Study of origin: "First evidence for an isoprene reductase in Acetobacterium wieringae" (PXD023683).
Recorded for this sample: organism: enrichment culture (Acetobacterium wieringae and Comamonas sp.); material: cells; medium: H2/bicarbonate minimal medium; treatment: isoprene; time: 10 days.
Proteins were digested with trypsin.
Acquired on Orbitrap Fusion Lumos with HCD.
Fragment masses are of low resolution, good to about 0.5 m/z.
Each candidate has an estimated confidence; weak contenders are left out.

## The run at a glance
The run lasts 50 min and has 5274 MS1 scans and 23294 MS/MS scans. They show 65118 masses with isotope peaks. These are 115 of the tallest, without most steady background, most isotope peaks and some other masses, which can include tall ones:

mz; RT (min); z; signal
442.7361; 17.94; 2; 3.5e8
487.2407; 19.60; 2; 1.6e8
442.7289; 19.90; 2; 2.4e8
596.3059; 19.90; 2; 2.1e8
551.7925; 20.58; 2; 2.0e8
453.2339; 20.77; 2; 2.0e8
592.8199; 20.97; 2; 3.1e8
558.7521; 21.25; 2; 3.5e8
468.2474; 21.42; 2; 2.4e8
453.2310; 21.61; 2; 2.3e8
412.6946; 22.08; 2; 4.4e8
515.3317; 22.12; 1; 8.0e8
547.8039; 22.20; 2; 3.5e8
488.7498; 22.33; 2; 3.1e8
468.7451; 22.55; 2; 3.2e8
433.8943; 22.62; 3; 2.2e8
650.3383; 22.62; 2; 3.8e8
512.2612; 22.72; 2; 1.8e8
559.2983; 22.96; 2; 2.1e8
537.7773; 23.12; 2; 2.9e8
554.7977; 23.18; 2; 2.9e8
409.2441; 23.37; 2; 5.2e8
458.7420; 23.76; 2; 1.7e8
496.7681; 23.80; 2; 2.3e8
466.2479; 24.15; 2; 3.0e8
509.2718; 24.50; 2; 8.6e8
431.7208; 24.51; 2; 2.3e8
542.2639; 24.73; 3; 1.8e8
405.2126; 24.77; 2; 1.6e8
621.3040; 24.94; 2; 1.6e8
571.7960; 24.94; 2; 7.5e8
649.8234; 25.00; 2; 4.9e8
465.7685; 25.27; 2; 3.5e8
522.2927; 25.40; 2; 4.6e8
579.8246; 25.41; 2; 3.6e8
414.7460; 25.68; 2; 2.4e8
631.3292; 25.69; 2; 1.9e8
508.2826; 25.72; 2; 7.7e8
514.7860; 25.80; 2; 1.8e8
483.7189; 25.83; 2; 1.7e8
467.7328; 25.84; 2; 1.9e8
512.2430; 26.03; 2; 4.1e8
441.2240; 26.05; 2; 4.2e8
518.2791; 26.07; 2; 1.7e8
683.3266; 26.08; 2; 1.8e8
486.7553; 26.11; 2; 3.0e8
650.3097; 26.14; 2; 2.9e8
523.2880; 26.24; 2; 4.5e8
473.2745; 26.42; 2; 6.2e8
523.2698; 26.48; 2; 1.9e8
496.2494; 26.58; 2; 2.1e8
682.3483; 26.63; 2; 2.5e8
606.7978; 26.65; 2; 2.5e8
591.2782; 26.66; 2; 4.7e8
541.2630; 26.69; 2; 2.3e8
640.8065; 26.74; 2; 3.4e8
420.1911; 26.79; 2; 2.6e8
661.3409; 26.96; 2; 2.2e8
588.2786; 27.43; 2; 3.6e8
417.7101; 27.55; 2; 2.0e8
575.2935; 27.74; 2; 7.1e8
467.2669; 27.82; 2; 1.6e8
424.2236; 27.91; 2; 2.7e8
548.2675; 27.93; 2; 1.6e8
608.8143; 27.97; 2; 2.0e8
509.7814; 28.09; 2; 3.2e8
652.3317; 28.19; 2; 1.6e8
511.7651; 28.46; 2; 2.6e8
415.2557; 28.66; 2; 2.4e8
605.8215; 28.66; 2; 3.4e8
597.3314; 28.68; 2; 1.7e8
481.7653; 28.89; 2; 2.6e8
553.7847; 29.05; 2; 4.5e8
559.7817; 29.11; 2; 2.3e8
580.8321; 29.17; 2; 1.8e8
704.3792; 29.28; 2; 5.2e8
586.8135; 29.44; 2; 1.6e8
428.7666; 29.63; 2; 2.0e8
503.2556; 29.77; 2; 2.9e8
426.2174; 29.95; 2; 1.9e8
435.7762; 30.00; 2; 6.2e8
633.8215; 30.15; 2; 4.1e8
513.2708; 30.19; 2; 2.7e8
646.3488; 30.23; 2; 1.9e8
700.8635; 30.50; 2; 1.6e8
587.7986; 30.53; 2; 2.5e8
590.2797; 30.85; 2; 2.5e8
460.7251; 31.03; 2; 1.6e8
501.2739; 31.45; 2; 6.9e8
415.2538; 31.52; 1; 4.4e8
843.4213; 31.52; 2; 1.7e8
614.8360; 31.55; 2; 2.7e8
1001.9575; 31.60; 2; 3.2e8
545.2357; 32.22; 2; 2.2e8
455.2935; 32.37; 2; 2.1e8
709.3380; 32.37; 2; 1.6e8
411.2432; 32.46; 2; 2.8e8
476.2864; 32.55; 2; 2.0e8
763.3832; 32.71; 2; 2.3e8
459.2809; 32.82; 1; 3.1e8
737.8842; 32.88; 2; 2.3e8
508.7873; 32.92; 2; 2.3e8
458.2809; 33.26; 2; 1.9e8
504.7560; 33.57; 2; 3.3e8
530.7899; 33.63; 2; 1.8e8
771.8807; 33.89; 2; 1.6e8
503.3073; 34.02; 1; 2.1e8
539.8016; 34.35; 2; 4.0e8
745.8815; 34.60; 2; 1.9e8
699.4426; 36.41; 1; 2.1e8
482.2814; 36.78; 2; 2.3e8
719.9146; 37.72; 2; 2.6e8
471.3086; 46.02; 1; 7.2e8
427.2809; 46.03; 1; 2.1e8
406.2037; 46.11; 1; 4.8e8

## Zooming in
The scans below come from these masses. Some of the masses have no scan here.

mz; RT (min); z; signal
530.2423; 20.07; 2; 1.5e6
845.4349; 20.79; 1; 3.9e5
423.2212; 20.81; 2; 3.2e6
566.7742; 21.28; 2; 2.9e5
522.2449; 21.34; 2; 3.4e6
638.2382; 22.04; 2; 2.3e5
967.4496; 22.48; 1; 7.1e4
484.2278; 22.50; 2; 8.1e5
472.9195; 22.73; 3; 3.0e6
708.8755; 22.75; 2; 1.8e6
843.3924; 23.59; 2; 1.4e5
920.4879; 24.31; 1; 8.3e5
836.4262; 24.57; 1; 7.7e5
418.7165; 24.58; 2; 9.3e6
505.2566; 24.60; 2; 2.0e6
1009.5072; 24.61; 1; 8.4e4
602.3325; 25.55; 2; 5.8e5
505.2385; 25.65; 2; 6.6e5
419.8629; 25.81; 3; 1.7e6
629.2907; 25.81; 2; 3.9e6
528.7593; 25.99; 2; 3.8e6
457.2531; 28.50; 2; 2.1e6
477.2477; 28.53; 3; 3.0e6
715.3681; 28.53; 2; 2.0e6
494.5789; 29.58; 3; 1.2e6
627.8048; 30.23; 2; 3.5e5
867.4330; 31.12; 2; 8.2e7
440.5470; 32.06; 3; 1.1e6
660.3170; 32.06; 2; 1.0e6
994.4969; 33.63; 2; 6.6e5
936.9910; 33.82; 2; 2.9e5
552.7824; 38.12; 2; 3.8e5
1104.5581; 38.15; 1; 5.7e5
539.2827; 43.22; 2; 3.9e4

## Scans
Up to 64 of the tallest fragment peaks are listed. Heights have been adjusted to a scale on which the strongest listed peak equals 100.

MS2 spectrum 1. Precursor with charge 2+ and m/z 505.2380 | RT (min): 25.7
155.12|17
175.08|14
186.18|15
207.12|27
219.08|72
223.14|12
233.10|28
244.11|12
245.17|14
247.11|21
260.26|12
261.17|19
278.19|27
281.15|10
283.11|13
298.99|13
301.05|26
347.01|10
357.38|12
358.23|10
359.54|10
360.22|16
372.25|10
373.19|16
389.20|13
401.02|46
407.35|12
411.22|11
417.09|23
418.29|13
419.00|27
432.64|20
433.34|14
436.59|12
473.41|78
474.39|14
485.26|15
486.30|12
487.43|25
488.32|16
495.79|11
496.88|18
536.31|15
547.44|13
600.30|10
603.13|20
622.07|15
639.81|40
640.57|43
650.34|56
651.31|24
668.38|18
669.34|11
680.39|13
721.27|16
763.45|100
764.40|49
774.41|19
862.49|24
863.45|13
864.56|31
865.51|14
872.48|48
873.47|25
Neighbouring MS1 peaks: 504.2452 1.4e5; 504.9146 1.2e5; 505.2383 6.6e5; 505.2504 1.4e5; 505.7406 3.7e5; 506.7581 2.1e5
Sequence: M[Oxidation]VINEEMK, probability 99%
Annotation: 219.08 = a2, 247.11 = b2, 261.17 = y2-NH3, 278.19 = y2, 360.22 = b3, 389.20 = y3-H2O, 407.35 = y3, 536.31 = y4, 650.34 = y5, 651.31 = y5 iso1, 763.45 = y6, 764.40 = y6 iso1, 862.49 = y7

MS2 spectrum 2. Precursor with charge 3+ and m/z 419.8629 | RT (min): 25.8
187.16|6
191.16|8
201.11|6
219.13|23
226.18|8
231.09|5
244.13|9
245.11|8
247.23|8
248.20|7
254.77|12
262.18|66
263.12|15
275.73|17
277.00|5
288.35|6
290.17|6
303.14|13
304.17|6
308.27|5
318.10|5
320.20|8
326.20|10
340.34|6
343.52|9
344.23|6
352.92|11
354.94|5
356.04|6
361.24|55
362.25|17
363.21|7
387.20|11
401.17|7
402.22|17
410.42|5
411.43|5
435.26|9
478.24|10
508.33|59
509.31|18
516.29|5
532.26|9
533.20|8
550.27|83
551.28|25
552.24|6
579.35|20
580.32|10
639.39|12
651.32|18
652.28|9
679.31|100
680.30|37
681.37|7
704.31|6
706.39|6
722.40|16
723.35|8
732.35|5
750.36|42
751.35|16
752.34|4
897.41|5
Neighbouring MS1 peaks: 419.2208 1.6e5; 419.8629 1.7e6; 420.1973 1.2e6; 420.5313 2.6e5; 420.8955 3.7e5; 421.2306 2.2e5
Sequence: YRDDEAFVDK, probability 99%
Annotation: 244.13 = y2-H2O, 254.77 = y4^2+, 262.18 = y2, 275.73 = b4^2+, 290.17 = y5^2+, 303.14 = b2-NH3, 320.20 = b2, 340.34 = b5^2+, 344.23 = y3-NH3, 354.94 = y6^2+, 361.24 = y3, 362.25 = y3 iso1, 435.26 = b3, 508.33 = y4, 509.31 = y4 iso1, 532.26 = b4-H2O, 550.27 = b4, 551.28 = b4 iso1, 579.35 = y5, 580.32 = y5 iso1, 679.31 = b5, 680.30 = b5 iso1, 732.35 = b6-H2O, 750.36 = b6, 751.35 = b6 iso1, 897.41 = b7

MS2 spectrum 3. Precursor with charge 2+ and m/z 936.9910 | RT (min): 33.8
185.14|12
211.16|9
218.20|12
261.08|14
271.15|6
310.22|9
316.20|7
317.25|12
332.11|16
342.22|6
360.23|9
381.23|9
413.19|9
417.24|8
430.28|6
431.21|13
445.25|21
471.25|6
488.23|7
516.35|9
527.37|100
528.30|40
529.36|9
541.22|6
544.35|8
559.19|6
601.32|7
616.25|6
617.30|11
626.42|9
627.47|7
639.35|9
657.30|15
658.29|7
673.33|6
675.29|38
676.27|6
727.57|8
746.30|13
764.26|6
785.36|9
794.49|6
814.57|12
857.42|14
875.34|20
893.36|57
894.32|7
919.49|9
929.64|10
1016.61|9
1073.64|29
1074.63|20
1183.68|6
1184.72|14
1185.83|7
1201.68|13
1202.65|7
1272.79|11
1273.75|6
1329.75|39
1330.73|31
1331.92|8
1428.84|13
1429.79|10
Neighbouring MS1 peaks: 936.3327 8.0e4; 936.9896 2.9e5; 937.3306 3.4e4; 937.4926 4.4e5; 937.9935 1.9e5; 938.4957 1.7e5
Sequence: IAMEVGAQGSDSTVPLVAK, probability 99%
Annotation: 185.14 = b2, 218.20 = y2, 316.20 = b3, 317.25 = y3, 417.24 = a4, 430.28 = y4, 445.25 = b4, 516.35 = a5, 527.37 = y5, 528.30 = y5 iso1, 544.35 = b5, 601.32 = b6, 626.42 = y6, 727.57 = y7, 814.57 = y8, 857.42 = b9, 929.64 = y9, 1016.61 = y10, 1073.64 = y11, 1074.63 = y11 iso1, 1183.68 = y12-H2O, 1184.72 = y12-NH3, 1185.83 = y12-NH3 iso1, 1201.68 = y12, 1202.65 = y12 iso1, 1272.79 = y13, 1273.75 = y13 iso1, 1329.75 = y14, 1330.73 = y14 iso1, 1428.84 = y15, 1429.79 = y15 iso1

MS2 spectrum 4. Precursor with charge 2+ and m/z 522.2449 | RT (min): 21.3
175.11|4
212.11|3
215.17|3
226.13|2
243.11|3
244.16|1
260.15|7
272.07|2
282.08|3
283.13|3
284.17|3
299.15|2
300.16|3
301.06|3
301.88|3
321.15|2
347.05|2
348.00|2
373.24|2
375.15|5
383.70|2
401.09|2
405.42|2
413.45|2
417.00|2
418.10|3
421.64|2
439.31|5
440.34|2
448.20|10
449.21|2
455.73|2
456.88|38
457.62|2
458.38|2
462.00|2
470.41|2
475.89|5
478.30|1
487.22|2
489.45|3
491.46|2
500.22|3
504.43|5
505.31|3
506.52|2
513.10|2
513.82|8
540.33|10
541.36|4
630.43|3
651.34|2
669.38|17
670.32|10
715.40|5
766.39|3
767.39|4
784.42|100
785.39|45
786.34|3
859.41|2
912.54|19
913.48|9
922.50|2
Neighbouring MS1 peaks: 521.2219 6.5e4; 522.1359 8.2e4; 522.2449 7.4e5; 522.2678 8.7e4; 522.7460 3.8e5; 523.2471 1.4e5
Sequence: MKDETTYR, probability 99%
Annotation: 175.11 = y1, 243.11 = b2-NH3, 260.15 = b2, 375.15 = b3, 439.31 = y3, 440.34 = y3 iso1, 456.88 = y7^2+, 540.33 = y4, 541.36 = y4 iso1, 669.38 = y5, 670.32 = y5 iso1, 766.39 = y6-H2O, 767.39 = y6-NH3, 784.42 = y6, 785.39 = y6 iso1, 912.54 = y7, 913.48 = y7 iso1

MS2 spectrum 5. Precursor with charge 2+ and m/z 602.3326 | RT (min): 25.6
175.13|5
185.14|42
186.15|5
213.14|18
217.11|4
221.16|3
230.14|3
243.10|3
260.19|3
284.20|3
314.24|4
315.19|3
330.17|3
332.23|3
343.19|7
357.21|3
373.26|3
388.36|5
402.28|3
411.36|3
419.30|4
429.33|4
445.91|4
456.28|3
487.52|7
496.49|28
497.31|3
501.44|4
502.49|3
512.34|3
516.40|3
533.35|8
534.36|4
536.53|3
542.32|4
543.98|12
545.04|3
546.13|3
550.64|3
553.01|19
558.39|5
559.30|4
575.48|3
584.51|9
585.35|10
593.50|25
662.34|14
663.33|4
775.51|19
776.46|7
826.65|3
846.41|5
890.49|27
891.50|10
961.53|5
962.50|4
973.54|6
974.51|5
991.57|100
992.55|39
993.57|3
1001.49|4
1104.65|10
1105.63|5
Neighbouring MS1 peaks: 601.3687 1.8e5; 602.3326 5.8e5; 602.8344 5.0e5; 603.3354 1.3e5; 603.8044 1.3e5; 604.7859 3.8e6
Sequence: VLTDLENSGKK, probability 99%
Annotation: 185.14 = a2, 213.14 = b2, 332.23 = y3, 388.36 = y7^2+, 402.28 = y4-NH3, 411.36 = b4-H2O, 419.30 = y4, 429.33 = b4, 496.49 = y9^2+, 516.40 = y5-NH3, 533.35 = y5, 542.32 = b5, 543.98 = y10-H2O^2+, 553.01 = y10^2+, 593.50 = p-H2O^2+, 662.34 = y6, 663.33 = y6 iso1, 775.51 = y7, 776.46 = y7 iso1, 890.49 = y8, 891.50 = y8 iso1, 973.54 = y9-H2O, 991.57 = y9, 992.55 = y9 iso1, 1104.65 = y10, 1105.63 = y10 iso1

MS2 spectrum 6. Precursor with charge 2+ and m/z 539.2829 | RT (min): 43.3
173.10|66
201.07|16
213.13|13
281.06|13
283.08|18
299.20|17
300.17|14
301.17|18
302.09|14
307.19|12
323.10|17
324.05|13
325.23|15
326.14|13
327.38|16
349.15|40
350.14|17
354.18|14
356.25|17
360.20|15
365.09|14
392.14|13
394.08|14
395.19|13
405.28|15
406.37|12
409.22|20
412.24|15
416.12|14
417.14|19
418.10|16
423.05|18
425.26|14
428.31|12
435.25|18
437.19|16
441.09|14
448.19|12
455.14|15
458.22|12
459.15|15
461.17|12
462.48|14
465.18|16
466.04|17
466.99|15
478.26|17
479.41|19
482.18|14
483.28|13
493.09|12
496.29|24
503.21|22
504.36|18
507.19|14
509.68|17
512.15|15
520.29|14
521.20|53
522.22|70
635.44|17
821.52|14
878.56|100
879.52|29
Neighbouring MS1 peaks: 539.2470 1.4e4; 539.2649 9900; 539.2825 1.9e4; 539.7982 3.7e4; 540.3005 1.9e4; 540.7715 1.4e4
Sequence: not identified

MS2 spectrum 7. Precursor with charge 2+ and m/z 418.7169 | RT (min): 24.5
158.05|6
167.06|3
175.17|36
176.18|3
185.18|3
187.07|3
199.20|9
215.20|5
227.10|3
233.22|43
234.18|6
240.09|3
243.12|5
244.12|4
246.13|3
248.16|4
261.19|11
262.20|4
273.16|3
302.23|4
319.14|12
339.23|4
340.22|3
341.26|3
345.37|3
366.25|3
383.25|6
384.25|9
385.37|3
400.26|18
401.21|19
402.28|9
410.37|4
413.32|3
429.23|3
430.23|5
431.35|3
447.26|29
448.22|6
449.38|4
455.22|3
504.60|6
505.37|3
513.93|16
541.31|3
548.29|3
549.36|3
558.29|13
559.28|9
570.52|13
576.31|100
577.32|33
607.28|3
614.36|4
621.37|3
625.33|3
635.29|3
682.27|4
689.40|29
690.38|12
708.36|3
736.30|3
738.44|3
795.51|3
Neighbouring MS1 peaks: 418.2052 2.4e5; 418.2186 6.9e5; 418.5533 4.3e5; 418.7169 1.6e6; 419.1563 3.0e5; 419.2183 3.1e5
Sequence: FLEQGSR, probability 95%
Annotation: 175.17 = y1, 233.22 = a2, 243.12 = b2-H2O, 261.19 = b2, 262.20 = y2, 319.14 = y3, 429.23 = y4-H2O, 430.23 = y4-NH3, 447.26 = y4, 448.22 = y4 iso1, 558.29 = b5-NH3 or y5-H2O, 576.31 = y5, 577.32 = y5 iso1, 689.40 = y6, 690.38 = y6 iso1

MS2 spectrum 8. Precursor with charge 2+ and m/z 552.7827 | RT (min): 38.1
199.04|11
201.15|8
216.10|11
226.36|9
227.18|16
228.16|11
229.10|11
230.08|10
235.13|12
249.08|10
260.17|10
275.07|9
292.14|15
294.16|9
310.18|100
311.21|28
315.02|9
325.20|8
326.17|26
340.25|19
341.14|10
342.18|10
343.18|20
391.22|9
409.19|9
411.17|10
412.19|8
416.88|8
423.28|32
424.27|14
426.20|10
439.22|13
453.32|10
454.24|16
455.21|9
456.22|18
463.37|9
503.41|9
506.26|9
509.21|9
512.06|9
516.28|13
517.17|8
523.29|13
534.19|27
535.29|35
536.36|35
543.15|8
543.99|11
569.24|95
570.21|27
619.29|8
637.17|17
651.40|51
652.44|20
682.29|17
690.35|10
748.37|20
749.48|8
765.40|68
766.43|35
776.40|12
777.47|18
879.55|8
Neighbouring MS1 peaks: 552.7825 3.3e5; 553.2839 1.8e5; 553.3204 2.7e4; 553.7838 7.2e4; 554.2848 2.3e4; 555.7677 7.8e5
Sequence: [Gln->pyro-Glu]-QDLNDLIYK, probability 99%
Annotation: 199.04 = a2, 227.18 = b2, 292.14 = y2-H2O, 310.18 = y2, 326.17 = y5^2+, 340.25 = b3, 423.28 = y3, 454.24 = b4, 536.36 = y4, 543.99 = p-H2O^2+, 569.24 = b5, 570.21 = b5 iso1, 651.40 = y5, 652.44 = y5 iso1, 682.29 = b6, 748.37 = y6-NH3, 749.48 = y6-NH3 iso1, 765.40 = y6, 766.43 = y6 iso1

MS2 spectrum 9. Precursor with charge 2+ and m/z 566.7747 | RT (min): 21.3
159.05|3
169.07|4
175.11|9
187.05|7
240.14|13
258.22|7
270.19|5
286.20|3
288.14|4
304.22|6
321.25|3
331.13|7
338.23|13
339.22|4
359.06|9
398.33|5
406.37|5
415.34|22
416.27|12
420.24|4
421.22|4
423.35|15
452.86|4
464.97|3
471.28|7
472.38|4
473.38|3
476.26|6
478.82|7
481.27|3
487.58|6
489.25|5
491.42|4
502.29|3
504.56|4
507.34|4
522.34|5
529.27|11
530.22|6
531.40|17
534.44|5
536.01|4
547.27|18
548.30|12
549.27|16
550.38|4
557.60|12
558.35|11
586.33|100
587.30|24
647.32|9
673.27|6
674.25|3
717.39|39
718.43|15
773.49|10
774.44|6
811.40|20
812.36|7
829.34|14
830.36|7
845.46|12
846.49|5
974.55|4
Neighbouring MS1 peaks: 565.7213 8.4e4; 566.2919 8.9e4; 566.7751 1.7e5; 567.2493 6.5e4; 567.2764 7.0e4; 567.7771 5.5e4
Sequence: ASEKMPGQER, probability 99%
Annotation: 159.05 = b2, 175.11 = y1, 270.19 = b3-H2O, 286.20 = y2-H2O, 288.14 = b3, 304.22 = y2, 398.33 = b4-H2O, 415.34 = b8^2+ or y3-NH3, 416.27 = b4, 423.35 = y7^2+, 471.28 = y4-H2O, 489.25 = y4, 529.27 = b5-H2O, 531.40 = y9^2+, 547.27 = b5, 586.33 = y5, 587.30 = y5 iso1, 717.39 = y6, 718.43 = y6 iso1, 811.40 = b8-H2O, 829.34 = b8, 830.36 = b8 iso1, 845.46 = y7, 846.49 = y7 iso1, 974.55 = y8

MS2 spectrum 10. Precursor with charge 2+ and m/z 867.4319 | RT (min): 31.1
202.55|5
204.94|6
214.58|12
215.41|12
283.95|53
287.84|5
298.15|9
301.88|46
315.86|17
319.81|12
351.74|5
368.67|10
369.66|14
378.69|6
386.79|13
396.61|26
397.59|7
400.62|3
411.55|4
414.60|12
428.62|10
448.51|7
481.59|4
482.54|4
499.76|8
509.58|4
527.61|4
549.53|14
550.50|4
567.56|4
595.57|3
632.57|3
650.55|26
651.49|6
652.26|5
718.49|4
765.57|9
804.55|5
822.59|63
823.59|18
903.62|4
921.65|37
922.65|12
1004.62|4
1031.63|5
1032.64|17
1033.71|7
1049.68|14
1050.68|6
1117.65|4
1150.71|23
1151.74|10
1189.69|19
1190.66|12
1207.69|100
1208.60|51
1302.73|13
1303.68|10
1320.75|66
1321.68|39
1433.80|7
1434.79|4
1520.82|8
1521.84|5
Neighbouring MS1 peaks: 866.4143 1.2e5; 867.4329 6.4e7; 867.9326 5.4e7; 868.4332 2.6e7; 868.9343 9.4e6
Sequence: VNSILGTQVGDTTEDGK, probability 99%
Annotation: 414.60 = b4, 448.51 = y4, 509.58 = b5-H2O, 527.61 = b5, 549.53 = y5, 550.50 = y5 iso1, 567.56 = b6-NH3, 595.57 = y12-H2O^2+, 632.57 = y6-H2O, 650.55 = y6, 651.49 = y6 iso1, 765.57 = y7, 804.55 = y8-H2O, 822.59 = y8, 823.59 = y8 iso1, 903.62 = y9-H2O, 921.65 = y9, 922.65 = y9 iso1, 1031.63 = y10-H2O, 1032.64 = y10-NH3, 1033.71 = y10-NH3 iso1, 1049.68 = y10, 1050.68 = y10 iso1, 1150.71 = y11, 1151.74 = y11 iso1, 1189.69 = y12-H2O, 1190.66 = y12-H2O iso1, 1207.69 = y12, 1208.60 = y12 iso1, 1302.73 = y13-H2O, 1303.68 = y13-H2O iso1, 1320.75 = y13, 1321.68 = y13 iso1, 1433.80 = y14, 1434.79 = y14 iso1, 1520.82 = y15, 1521.84 = y15 iso1

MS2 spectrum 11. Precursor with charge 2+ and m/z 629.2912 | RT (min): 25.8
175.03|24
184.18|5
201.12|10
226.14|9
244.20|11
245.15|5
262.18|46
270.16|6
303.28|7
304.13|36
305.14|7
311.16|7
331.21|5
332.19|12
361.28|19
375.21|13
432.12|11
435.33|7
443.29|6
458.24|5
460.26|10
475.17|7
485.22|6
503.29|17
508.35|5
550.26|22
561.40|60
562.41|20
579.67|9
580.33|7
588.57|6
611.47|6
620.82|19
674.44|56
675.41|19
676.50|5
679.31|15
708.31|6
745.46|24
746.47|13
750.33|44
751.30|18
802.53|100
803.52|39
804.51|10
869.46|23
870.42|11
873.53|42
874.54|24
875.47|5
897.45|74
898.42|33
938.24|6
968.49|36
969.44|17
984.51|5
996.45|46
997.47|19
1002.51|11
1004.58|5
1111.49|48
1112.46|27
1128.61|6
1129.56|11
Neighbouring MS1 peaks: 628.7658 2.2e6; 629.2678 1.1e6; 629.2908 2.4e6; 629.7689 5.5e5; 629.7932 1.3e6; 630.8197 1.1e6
Same neutral mass as scan 2, at another charge and at about the same time. Recurring here: scan 2's b3, b4, b5, b6, b7, y2, y3 and y4.
Sequence: YRDDEAFVDK, probability 99%
Annotation: 244.20 = y2-H2O, 262.18 = y2, 303.28 = b2-NH3, 361.28 = y3, 435.33 = b3, 508.35 = y4, 550.26 = b4, 679.31 = b5, 708.31 = y6, 750.33 = b6, 751.30 = b6 iso1, 897.45 = b7, 898.42 = b7 iso1, 996.45 = b8, 997.47 = b8 iso1, 1111.49 = b9, 1112.46 = b9 iso1

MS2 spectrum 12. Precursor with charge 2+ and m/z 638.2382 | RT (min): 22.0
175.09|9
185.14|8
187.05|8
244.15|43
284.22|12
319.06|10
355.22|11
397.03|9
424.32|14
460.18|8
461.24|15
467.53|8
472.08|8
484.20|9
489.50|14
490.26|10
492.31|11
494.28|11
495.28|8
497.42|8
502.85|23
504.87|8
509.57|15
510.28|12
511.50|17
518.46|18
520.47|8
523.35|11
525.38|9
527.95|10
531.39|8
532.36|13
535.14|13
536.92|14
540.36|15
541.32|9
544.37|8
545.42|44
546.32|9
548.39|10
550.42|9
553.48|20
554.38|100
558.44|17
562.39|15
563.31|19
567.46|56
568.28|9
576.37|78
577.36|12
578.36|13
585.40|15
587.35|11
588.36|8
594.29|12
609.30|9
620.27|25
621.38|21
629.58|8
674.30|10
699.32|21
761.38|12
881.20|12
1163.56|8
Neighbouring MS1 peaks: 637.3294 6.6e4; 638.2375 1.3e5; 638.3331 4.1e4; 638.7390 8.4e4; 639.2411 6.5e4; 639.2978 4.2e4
Sequence: no confident match

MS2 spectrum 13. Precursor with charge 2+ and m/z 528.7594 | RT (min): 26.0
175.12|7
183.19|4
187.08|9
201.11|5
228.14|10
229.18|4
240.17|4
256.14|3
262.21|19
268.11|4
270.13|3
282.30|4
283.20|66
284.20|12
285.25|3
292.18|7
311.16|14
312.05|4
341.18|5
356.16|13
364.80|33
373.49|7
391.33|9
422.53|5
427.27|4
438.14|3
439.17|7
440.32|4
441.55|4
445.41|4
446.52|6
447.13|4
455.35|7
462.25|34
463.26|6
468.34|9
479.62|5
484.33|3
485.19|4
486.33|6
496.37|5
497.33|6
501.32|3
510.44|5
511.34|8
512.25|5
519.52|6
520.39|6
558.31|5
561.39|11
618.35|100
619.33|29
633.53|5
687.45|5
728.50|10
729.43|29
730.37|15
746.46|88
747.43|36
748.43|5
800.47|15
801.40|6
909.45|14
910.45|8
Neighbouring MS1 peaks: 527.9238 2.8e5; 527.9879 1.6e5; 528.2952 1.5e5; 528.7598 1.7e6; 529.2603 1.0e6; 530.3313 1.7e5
Sequence: FYQGVAESR, probability 99%
Annotation: 175.12 = y1, 262.21 = y2, 283.20 = a2, 311.16 = b2, 364.80 = y7-H2O^2+, 391.33 = y3, 439.17 = b3, 462.25 = y4, 463.26 = y4 iso1, 496.37 = b4, 561.39 = y5, 618.35 = y6, 619.33 = y6 iso1, 729.43 = y7-NH3, 730.37 = y7-NH3 iso1, 746.46 = y7, 747.43 = y7 iso1, 909.45 = y8, 910.45 = y8 iso1

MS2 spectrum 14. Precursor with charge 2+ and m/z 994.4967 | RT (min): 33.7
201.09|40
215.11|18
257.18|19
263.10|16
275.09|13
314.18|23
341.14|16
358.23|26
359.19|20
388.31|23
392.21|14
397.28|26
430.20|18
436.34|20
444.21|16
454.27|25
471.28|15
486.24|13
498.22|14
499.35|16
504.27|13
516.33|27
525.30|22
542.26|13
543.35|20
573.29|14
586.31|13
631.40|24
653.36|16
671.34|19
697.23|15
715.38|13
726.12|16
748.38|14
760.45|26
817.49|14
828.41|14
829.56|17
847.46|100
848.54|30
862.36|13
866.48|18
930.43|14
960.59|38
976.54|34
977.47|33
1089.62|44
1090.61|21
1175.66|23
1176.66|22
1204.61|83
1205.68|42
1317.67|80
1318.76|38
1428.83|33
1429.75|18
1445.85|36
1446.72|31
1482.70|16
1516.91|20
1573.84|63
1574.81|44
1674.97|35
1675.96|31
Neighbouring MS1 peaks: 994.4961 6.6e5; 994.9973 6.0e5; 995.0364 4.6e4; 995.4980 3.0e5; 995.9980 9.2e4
Sequence: EAITGAQLDEISEDQLQK, probability 99%
Annotation: 201.09 = b2, 257.18 = y2-H2O, 275.09 = y2, 314.18 = b3, 388.31 = y3, 397.28 = b4-H2O, 444.21 = a5, 454.27 = b5-H2O, 499.35 = y4-NH3, 516.33 = y4, 525.30 = b6-H2O, 543.35 = b6, 631.40 = y5, 653.36 = b7-H2O, 671.34 = b7, 760.45 = y6, 847.46 = y7, 848.54 = y7 iso1, 960.59 = y8, 1089.62 = y9, 1090.61 = y9 iso1, 1204.61 = y10, 1205.68 = y10 iso1, 1317.67 = y11, 1318.76 = y11 iso1, 1445.85 = y12, 1446.72 = y12 iso1, 1516.91 = y13, 1573.84 = y14, 1574.81 = y14 iso1, 1674.97 = y15, 1675.96 = y15 iso1

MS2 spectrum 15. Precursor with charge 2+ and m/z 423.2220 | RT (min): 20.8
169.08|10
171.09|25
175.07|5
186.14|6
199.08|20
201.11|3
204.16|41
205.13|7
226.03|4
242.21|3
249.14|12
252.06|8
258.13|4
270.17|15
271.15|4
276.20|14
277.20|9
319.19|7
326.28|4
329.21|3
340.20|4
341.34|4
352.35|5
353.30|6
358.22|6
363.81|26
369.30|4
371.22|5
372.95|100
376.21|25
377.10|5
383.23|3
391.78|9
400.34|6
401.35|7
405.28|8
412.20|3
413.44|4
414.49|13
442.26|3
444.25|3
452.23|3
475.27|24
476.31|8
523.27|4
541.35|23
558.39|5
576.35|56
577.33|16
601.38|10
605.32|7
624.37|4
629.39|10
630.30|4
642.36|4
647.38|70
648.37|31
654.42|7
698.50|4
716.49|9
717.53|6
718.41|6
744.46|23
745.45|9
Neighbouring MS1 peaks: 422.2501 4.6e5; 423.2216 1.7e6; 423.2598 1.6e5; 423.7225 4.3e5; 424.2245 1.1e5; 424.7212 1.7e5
Sequence: TPATVGDGK, probability 99%
Annotation: 171.09 = a2, 186.14 = y2-H2O, 199.08 = b2, 204.16 = y2, 242.21 = a3, 252.06 = b3-H2O, 270.17 = b3, 319.19 = y3, 353.30 = b4-H2O, 358.22 = y4-H2O, 371.22 = b4, 372.95 = y8^2+, 376.21 = y4, 377.10 = y4 iso1, 414.49 = p-H2O^2+, 442.26 = a5, 452.23 = b5-H2O, 475.27 = y5, 476.31 = y5 iso1, 558.39 = y6-H2O, 576.35 = y6, 577.33 = y6 iso1, 624.37 = b7-H2O, 629.39 = y7-H2O, 642.36 = b7, 647.38 = y7, 648.37 = y7 iso1, 744.46 = y8, 745.45 = y8 iso1

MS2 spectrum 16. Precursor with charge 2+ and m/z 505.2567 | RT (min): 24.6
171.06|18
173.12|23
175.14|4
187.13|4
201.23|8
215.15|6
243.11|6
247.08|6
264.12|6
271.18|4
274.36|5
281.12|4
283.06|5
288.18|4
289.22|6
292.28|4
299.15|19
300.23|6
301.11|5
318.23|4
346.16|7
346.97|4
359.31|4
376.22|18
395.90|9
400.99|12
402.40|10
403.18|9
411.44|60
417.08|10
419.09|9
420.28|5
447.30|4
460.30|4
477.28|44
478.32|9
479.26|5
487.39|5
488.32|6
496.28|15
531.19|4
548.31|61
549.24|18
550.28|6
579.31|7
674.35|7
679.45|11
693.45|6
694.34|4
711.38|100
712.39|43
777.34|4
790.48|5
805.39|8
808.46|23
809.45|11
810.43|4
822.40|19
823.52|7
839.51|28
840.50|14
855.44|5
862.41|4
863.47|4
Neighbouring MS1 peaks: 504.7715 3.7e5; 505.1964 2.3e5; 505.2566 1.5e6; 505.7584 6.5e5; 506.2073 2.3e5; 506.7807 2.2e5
Sequence: GLQYATSNR, probability 99%
Annotation: 171.06 = b2, 175.14 = y1, 281.12 = b3-H2O, 289.22 = y2, 299.15 = b3, 376.22 = y3, 411.44 = y7-H2O^2+, 460.30 = y4-NH3, 477.28 = y4, 478.32 = y4 iso1, 496.28 = p-H2O^2+, 548.31 = y5, 549.24 = y5 iso1, 711.38 = y6, 712.39 = y6 iso1, 822.40 = y7-NH3, 823.52 = y7-NH3 iso1, 839.51 = y7, 840.50 = y7 iso1

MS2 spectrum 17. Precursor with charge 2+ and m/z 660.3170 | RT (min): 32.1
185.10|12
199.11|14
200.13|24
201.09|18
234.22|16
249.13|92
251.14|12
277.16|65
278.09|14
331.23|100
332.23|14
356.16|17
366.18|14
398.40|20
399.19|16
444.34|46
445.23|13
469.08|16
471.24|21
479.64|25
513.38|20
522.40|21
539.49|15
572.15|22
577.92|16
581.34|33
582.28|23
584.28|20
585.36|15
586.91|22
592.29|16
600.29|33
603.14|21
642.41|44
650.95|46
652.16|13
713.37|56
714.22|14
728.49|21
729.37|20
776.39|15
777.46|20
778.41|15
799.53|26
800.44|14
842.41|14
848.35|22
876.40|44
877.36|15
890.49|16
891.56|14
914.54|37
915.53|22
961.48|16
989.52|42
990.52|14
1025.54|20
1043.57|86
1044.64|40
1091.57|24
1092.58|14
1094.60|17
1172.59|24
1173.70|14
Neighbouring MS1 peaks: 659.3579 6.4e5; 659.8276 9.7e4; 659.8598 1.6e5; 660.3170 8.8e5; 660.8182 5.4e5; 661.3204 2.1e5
Sequence: FEEDAFHLPSK, probability 99%
Annotation: 234.22 = y2, 249.13 = a2, 277.16 = b2, 331.23 = y3, 444.34 = y4, 445.23 = y4 iso1, 522.40 = y9^2+, 581.34 = y5, 586.91 = y10^2+, 592.29 = b5, 650.95 = p-H2O^2+, 728.49 = y6, 799.53 = y7, 800.44 = y7 iso1, 848.35 = a7, 876.40 = b7, 877.36 = b7 iso1, 914.54 = y8, 915.53 = y8 iso1, 961.48 = a8, 989.52 = b8, 990.52 = b8 iso1, 1025.54 = y9-H2O, 1043.57 = y9, 1044.64 = y9 iso1, 1172.59 = y10, 1173.70 = y10 iso1

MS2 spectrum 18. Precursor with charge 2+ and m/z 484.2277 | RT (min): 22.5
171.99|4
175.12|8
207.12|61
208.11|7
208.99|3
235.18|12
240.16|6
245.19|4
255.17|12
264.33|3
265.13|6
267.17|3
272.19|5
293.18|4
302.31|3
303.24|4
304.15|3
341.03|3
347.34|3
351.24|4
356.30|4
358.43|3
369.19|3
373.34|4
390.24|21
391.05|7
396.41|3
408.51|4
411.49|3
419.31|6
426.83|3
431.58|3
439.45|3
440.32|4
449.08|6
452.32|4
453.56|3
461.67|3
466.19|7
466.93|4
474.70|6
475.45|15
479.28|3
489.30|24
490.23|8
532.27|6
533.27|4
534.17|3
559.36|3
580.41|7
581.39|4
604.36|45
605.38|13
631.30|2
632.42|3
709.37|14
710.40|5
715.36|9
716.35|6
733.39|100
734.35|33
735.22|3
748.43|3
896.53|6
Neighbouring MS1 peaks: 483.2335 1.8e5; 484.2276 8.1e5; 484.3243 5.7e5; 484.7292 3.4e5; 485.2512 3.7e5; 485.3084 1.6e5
Sequence: AYEDVSQR, probability 99%
Annotation: 175.12 = y1, 207.12 = a2, 235.18 = b2, 303.24 = y2, 390.24 = y3, 391.05 = y3 iso1, 475.45 = p-H2O^2+, 479.28 = b4, 489.30 = y4, 490.23 = y4 iso1, 604.36 = y5, 605.38 = y5 iso1, 715.36 = y6-H2O, 733.39 = y6, 734.35 = y6 iso1, 896.53 = y7

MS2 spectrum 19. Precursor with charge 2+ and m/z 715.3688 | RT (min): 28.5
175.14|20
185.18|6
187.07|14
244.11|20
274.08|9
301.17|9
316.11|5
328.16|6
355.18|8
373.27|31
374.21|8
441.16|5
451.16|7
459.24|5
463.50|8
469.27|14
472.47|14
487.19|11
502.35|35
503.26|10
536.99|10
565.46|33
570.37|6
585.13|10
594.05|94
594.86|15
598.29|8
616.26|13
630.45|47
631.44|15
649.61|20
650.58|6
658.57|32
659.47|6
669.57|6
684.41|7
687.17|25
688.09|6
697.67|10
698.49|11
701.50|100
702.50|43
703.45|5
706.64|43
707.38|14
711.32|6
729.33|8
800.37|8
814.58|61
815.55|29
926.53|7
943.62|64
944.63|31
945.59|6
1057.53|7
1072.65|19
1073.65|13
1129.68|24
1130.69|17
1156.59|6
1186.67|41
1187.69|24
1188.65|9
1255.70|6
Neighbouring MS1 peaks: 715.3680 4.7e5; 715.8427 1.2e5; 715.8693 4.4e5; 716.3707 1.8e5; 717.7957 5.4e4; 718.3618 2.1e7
Sequence: GGEGGEELAKEVVR, probability 99%
Annotation: 175.14 = y1, 244.11 = b3, 301.17 = b4, 373.27 = y3, 374.21 = y3 iso1, 459.24 = a6, 463.50 = y8-H2O^2+, 469.27 = b6-H2O, 472.47 = y8^2+, 487.19 = b6, 502.35 = y4, 503.26 = y4 iso1, 536.99 = y9^2+, 565.46 = y10^2+, 594.05 = y11^2+, 598.29 = b7-H2O, 616.26 = b7, 630.45 = y5, 631.44 = y5 iso1, 649.61 = y12-H2O^2+, 658.57 = y12^2+, 684.41 = y6-NH3, 687.17 = y13^2+, 701.50 = y6, 702.50 = y6 iso1, 706.64 = p-H2O^2+, 711.32 = b8-H2O, 729.33 = b8, 800.37 = b9, 814.58 = y7, 815.55 = y7 iso1, 926.53 = y8-NH3, 943.62 = y8, 944.63 = y8 iso1, 1057.53 = b11, 1072.65 = y9, 1073.65 = y9 iso1, 1129.68 = y10, 1130.69 = y10 iso1, 1156.59 = b12, 1186.67 = y11, 1187.69 = y11 iso1, 1255.70 = b13

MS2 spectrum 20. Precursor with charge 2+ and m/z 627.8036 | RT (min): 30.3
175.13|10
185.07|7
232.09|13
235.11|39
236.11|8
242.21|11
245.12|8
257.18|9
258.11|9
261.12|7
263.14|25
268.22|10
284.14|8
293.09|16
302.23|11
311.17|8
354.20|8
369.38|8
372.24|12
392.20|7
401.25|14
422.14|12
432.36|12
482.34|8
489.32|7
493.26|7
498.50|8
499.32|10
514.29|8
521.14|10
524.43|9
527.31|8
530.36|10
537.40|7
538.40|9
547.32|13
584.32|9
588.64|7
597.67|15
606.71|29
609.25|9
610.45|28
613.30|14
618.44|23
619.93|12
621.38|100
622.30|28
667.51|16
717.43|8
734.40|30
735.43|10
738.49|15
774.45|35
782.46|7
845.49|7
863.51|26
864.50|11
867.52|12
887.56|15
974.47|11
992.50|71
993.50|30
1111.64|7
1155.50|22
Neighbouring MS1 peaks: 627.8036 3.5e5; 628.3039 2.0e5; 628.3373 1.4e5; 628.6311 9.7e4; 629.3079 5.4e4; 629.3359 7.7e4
Sequence: VYEELPYEGR, probability 99%
Annotation: 175.13 = y1, 232.09 = y2, 235.11 = a2, 245.12 = b2-H2O, 263.14 = b2, 311.17 = y5^2+, 392.20 = b3, 432.36 = y7^2+, 493.26 = a4, 521.14 = b4, 621.38 = y5, 622.30 = y5 iso1, 717.43 = y6-NH3, 734.40 = y6, 735.43 = y6 iso1, 845.49 = y7-H2O, 863.51 = y7, 864.50 = y7 iso1, 974.47 = y8-H2O, 992.50 = y8, 993.50 = y8 iso1, 1155.50 = y9

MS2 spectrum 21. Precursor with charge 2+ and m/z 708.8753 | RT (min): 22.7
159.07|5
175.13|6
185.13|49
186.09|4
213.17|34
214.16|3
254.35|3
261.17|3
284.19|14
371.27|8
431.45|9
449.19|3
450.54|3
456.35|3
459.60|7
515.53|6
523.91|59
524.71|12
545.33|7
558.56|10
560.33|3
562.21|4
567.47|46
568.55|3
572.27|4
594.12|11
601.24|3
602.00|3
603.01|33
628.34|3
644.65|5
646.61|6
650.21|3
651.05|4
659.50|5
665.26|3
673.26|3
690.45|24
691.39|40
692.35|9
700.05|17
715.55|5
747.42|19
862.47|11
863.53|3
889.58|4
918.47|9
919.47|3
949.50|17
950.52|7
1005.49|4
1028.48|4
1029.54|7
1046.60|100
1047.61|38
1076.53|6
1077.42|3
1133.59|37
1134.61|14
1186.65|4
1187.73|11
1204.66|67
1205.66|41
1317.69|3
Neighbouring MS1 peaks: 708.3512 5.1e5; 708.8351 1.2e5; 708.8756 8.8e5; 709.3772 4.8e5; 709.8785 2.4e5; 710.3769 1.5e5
Sequence: VIASPSDTTNAGRK, probability 99%
Annotation: 185.13 = a2, 213.17 = b2, 284.19 = b3, 371.27 = b4, 431.45 = y4 or y8^2+, 523.91 = y10^2+, 545.33 = y5, 558.56 = y11-H2O^2+, 567.47 = y11^2+, 594.12 = y12-H2O^2+, 603.01 = y12^2+, 628.34 = y6-H2O, 659.50 = y13^2+, 700.05 = p-H2O^2+, 747.42 = y7, 862.47 = y8, 863.53 = y8 iso1, 949.50 = y9, 950.52 = y9 iso1, 1028.48 = y10-H2O, 1046.60 = y10, 1047.61 = y10 iso1, 1133.59 = y11, 1134.61 = y11 iso1, 1186.65 = y12-H2O, 1204.66 = y12, 1205.66 = y12 iso1, 1317.69 = y13

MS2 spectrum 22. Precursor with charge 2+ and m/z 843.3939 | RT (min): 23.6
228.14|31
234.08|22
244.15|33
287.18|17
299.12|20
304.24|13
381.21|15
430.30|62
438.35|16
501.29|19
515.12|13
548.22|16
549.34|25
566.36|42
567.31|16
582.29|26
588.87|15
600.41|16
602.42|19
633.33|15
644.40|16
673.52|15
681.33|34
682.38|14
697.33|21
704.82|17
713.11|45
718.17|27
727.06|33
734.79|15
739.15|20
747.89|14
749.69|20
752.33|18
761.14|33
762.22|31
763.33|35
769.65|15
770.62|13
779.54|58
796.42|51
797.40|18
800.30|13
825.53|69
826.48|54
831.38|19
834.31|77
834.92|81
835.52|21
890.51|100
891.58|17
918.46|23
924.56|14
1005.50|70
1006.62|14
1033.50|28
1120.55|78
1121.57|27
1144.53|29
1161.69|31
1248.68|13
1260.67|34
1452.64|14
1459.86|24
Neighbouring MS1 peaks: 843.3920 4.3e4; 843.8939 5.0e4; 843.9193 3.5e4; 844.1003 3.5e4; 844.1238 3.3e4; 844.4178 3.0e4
Sequence: YFSGLLDAWEEAER, probability 30% or FRAEEEKNDQGFSK isolated at M+1, probability 25%
Different peptides fit this precursor.
Annotation under the best match: 287.18 = y2-NH3, 304.24 = y2, 633.33 = y5, 681.33 = b6, 682.38 = b6 iso1, 796.42 = b7, 797.40 = b7 iso1, 834.31 = p-H2O^2+, 890.51 = y7, 891.58 = y7 iso1, 1005.50 = y8, 1006.62 = y8 iso1

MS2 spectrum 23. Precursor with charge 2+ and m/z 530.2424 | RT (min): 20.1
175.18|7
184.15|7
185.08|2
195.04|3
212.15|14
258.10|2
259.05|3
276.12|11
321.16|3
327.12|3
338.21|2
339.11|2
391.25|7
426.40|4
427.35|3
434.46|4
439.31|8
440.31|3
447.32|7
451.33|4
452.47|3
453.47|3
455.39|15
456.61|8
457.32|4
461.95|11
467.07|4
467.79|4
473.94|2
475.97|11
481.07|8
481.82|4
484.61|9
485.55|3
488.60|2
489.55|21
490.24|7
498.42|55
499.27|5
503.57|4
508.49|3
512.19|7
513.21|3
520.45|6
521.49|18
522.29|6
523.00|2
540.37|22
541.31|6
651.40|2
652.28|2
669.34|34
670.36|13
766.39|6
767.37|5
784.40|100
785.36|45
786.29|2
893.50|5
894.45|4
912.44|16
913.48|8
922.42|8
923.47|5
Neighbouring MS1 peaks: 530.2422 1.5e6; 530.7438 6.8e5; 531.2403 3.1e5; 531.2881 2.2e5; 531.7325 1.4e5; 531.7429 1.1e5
Relative to scan 4, this peptide measures about 15.99 Da heavier. Shared peaks include that scan's y1, y3, y4, y5, y6 and y7. Moved by the same mass: that scan's b2 to 276.12, b3 to 391.25.
Sequence: M[Oxidation]KDETTYR, probability 99%
Annotation: 175.18 = y1, 258.10 = b2-H2O, 276.12 = b2, 321.16 = y2-NH3, 338.21 = y2, 391.25 = b3, 439.31 = y3, 440.31 = y3 iso1, 521.49 = p-H2O^2+, 540.37 = y4, 541.31 = y4 iso1, 651.40 = y5-H2O, 669.34 = y5, 670.36 = y5 iso1, 766.39 = y6-H2O, 784.40 = y6, 785.36 = y6 iso1, 912.44 = y7, 913.48 = y7 iso1

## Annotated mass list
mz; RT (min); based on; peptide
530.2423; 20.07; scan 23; M[Oxidation]KDETTYR
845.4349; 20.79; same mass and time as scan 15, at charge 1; TPATVGDGK
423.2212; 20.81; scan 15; TPATVGDGK
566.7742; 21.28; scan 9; ASEKMPGQER
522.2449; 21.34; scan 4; MKDETTYR
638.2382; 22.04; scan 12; no label
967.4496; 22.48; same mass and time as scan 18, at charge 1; AYEDVSQR
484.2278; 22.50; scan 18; AYEDVSQR
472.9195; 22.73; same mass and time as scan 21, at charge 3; VIASPSDTTNAGRK
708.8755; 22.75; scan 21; VIASPSDTTNAGRK
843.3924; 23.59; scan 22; YFSGLLDAWEEAER (only a guess)
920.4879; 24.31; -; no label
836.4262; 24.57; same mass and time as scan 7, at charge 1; FLEQGSR
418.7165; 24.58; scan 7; FLEQGSR
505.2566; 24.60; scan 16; GLQYATSNR
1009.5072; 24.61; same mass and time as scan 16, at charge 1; GLQYATSNR
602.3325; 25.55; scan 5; VLTDLENSGKK
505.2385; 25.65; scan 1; M[Oxidation]VINEEMK
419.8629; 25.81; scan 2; YRDDEAFVDK
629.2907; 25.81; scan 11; YRDDEAFVDK
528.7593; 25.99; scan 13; FYQGVAESR
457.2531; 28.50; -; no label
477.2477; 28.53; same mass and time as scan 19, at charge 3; GGEGGEELAKEVVR
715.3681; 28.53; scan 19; GGEGGEELAKEVVR
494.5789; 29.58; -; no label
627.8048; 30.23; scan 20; VYEELPYEGR
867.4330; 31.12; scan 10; VNSILGTQVGDTTEDGK
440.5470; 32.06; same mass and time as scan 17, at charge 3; FEEDAFHLPSK
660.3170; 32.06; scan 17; FEEDAFHLPSK
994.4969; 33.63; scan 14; EAITGAQLDEISEDQLQK
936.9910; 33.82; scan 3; IAMEVGAQGSDSTVPLVAK
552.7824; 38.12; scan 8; [Gln->pyro-Glu]-QDLNDLIYK
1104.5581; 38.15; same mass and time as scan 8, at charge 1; [Gln->pyro-Glu]-QDLNDLIYK
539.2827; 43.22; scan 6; no label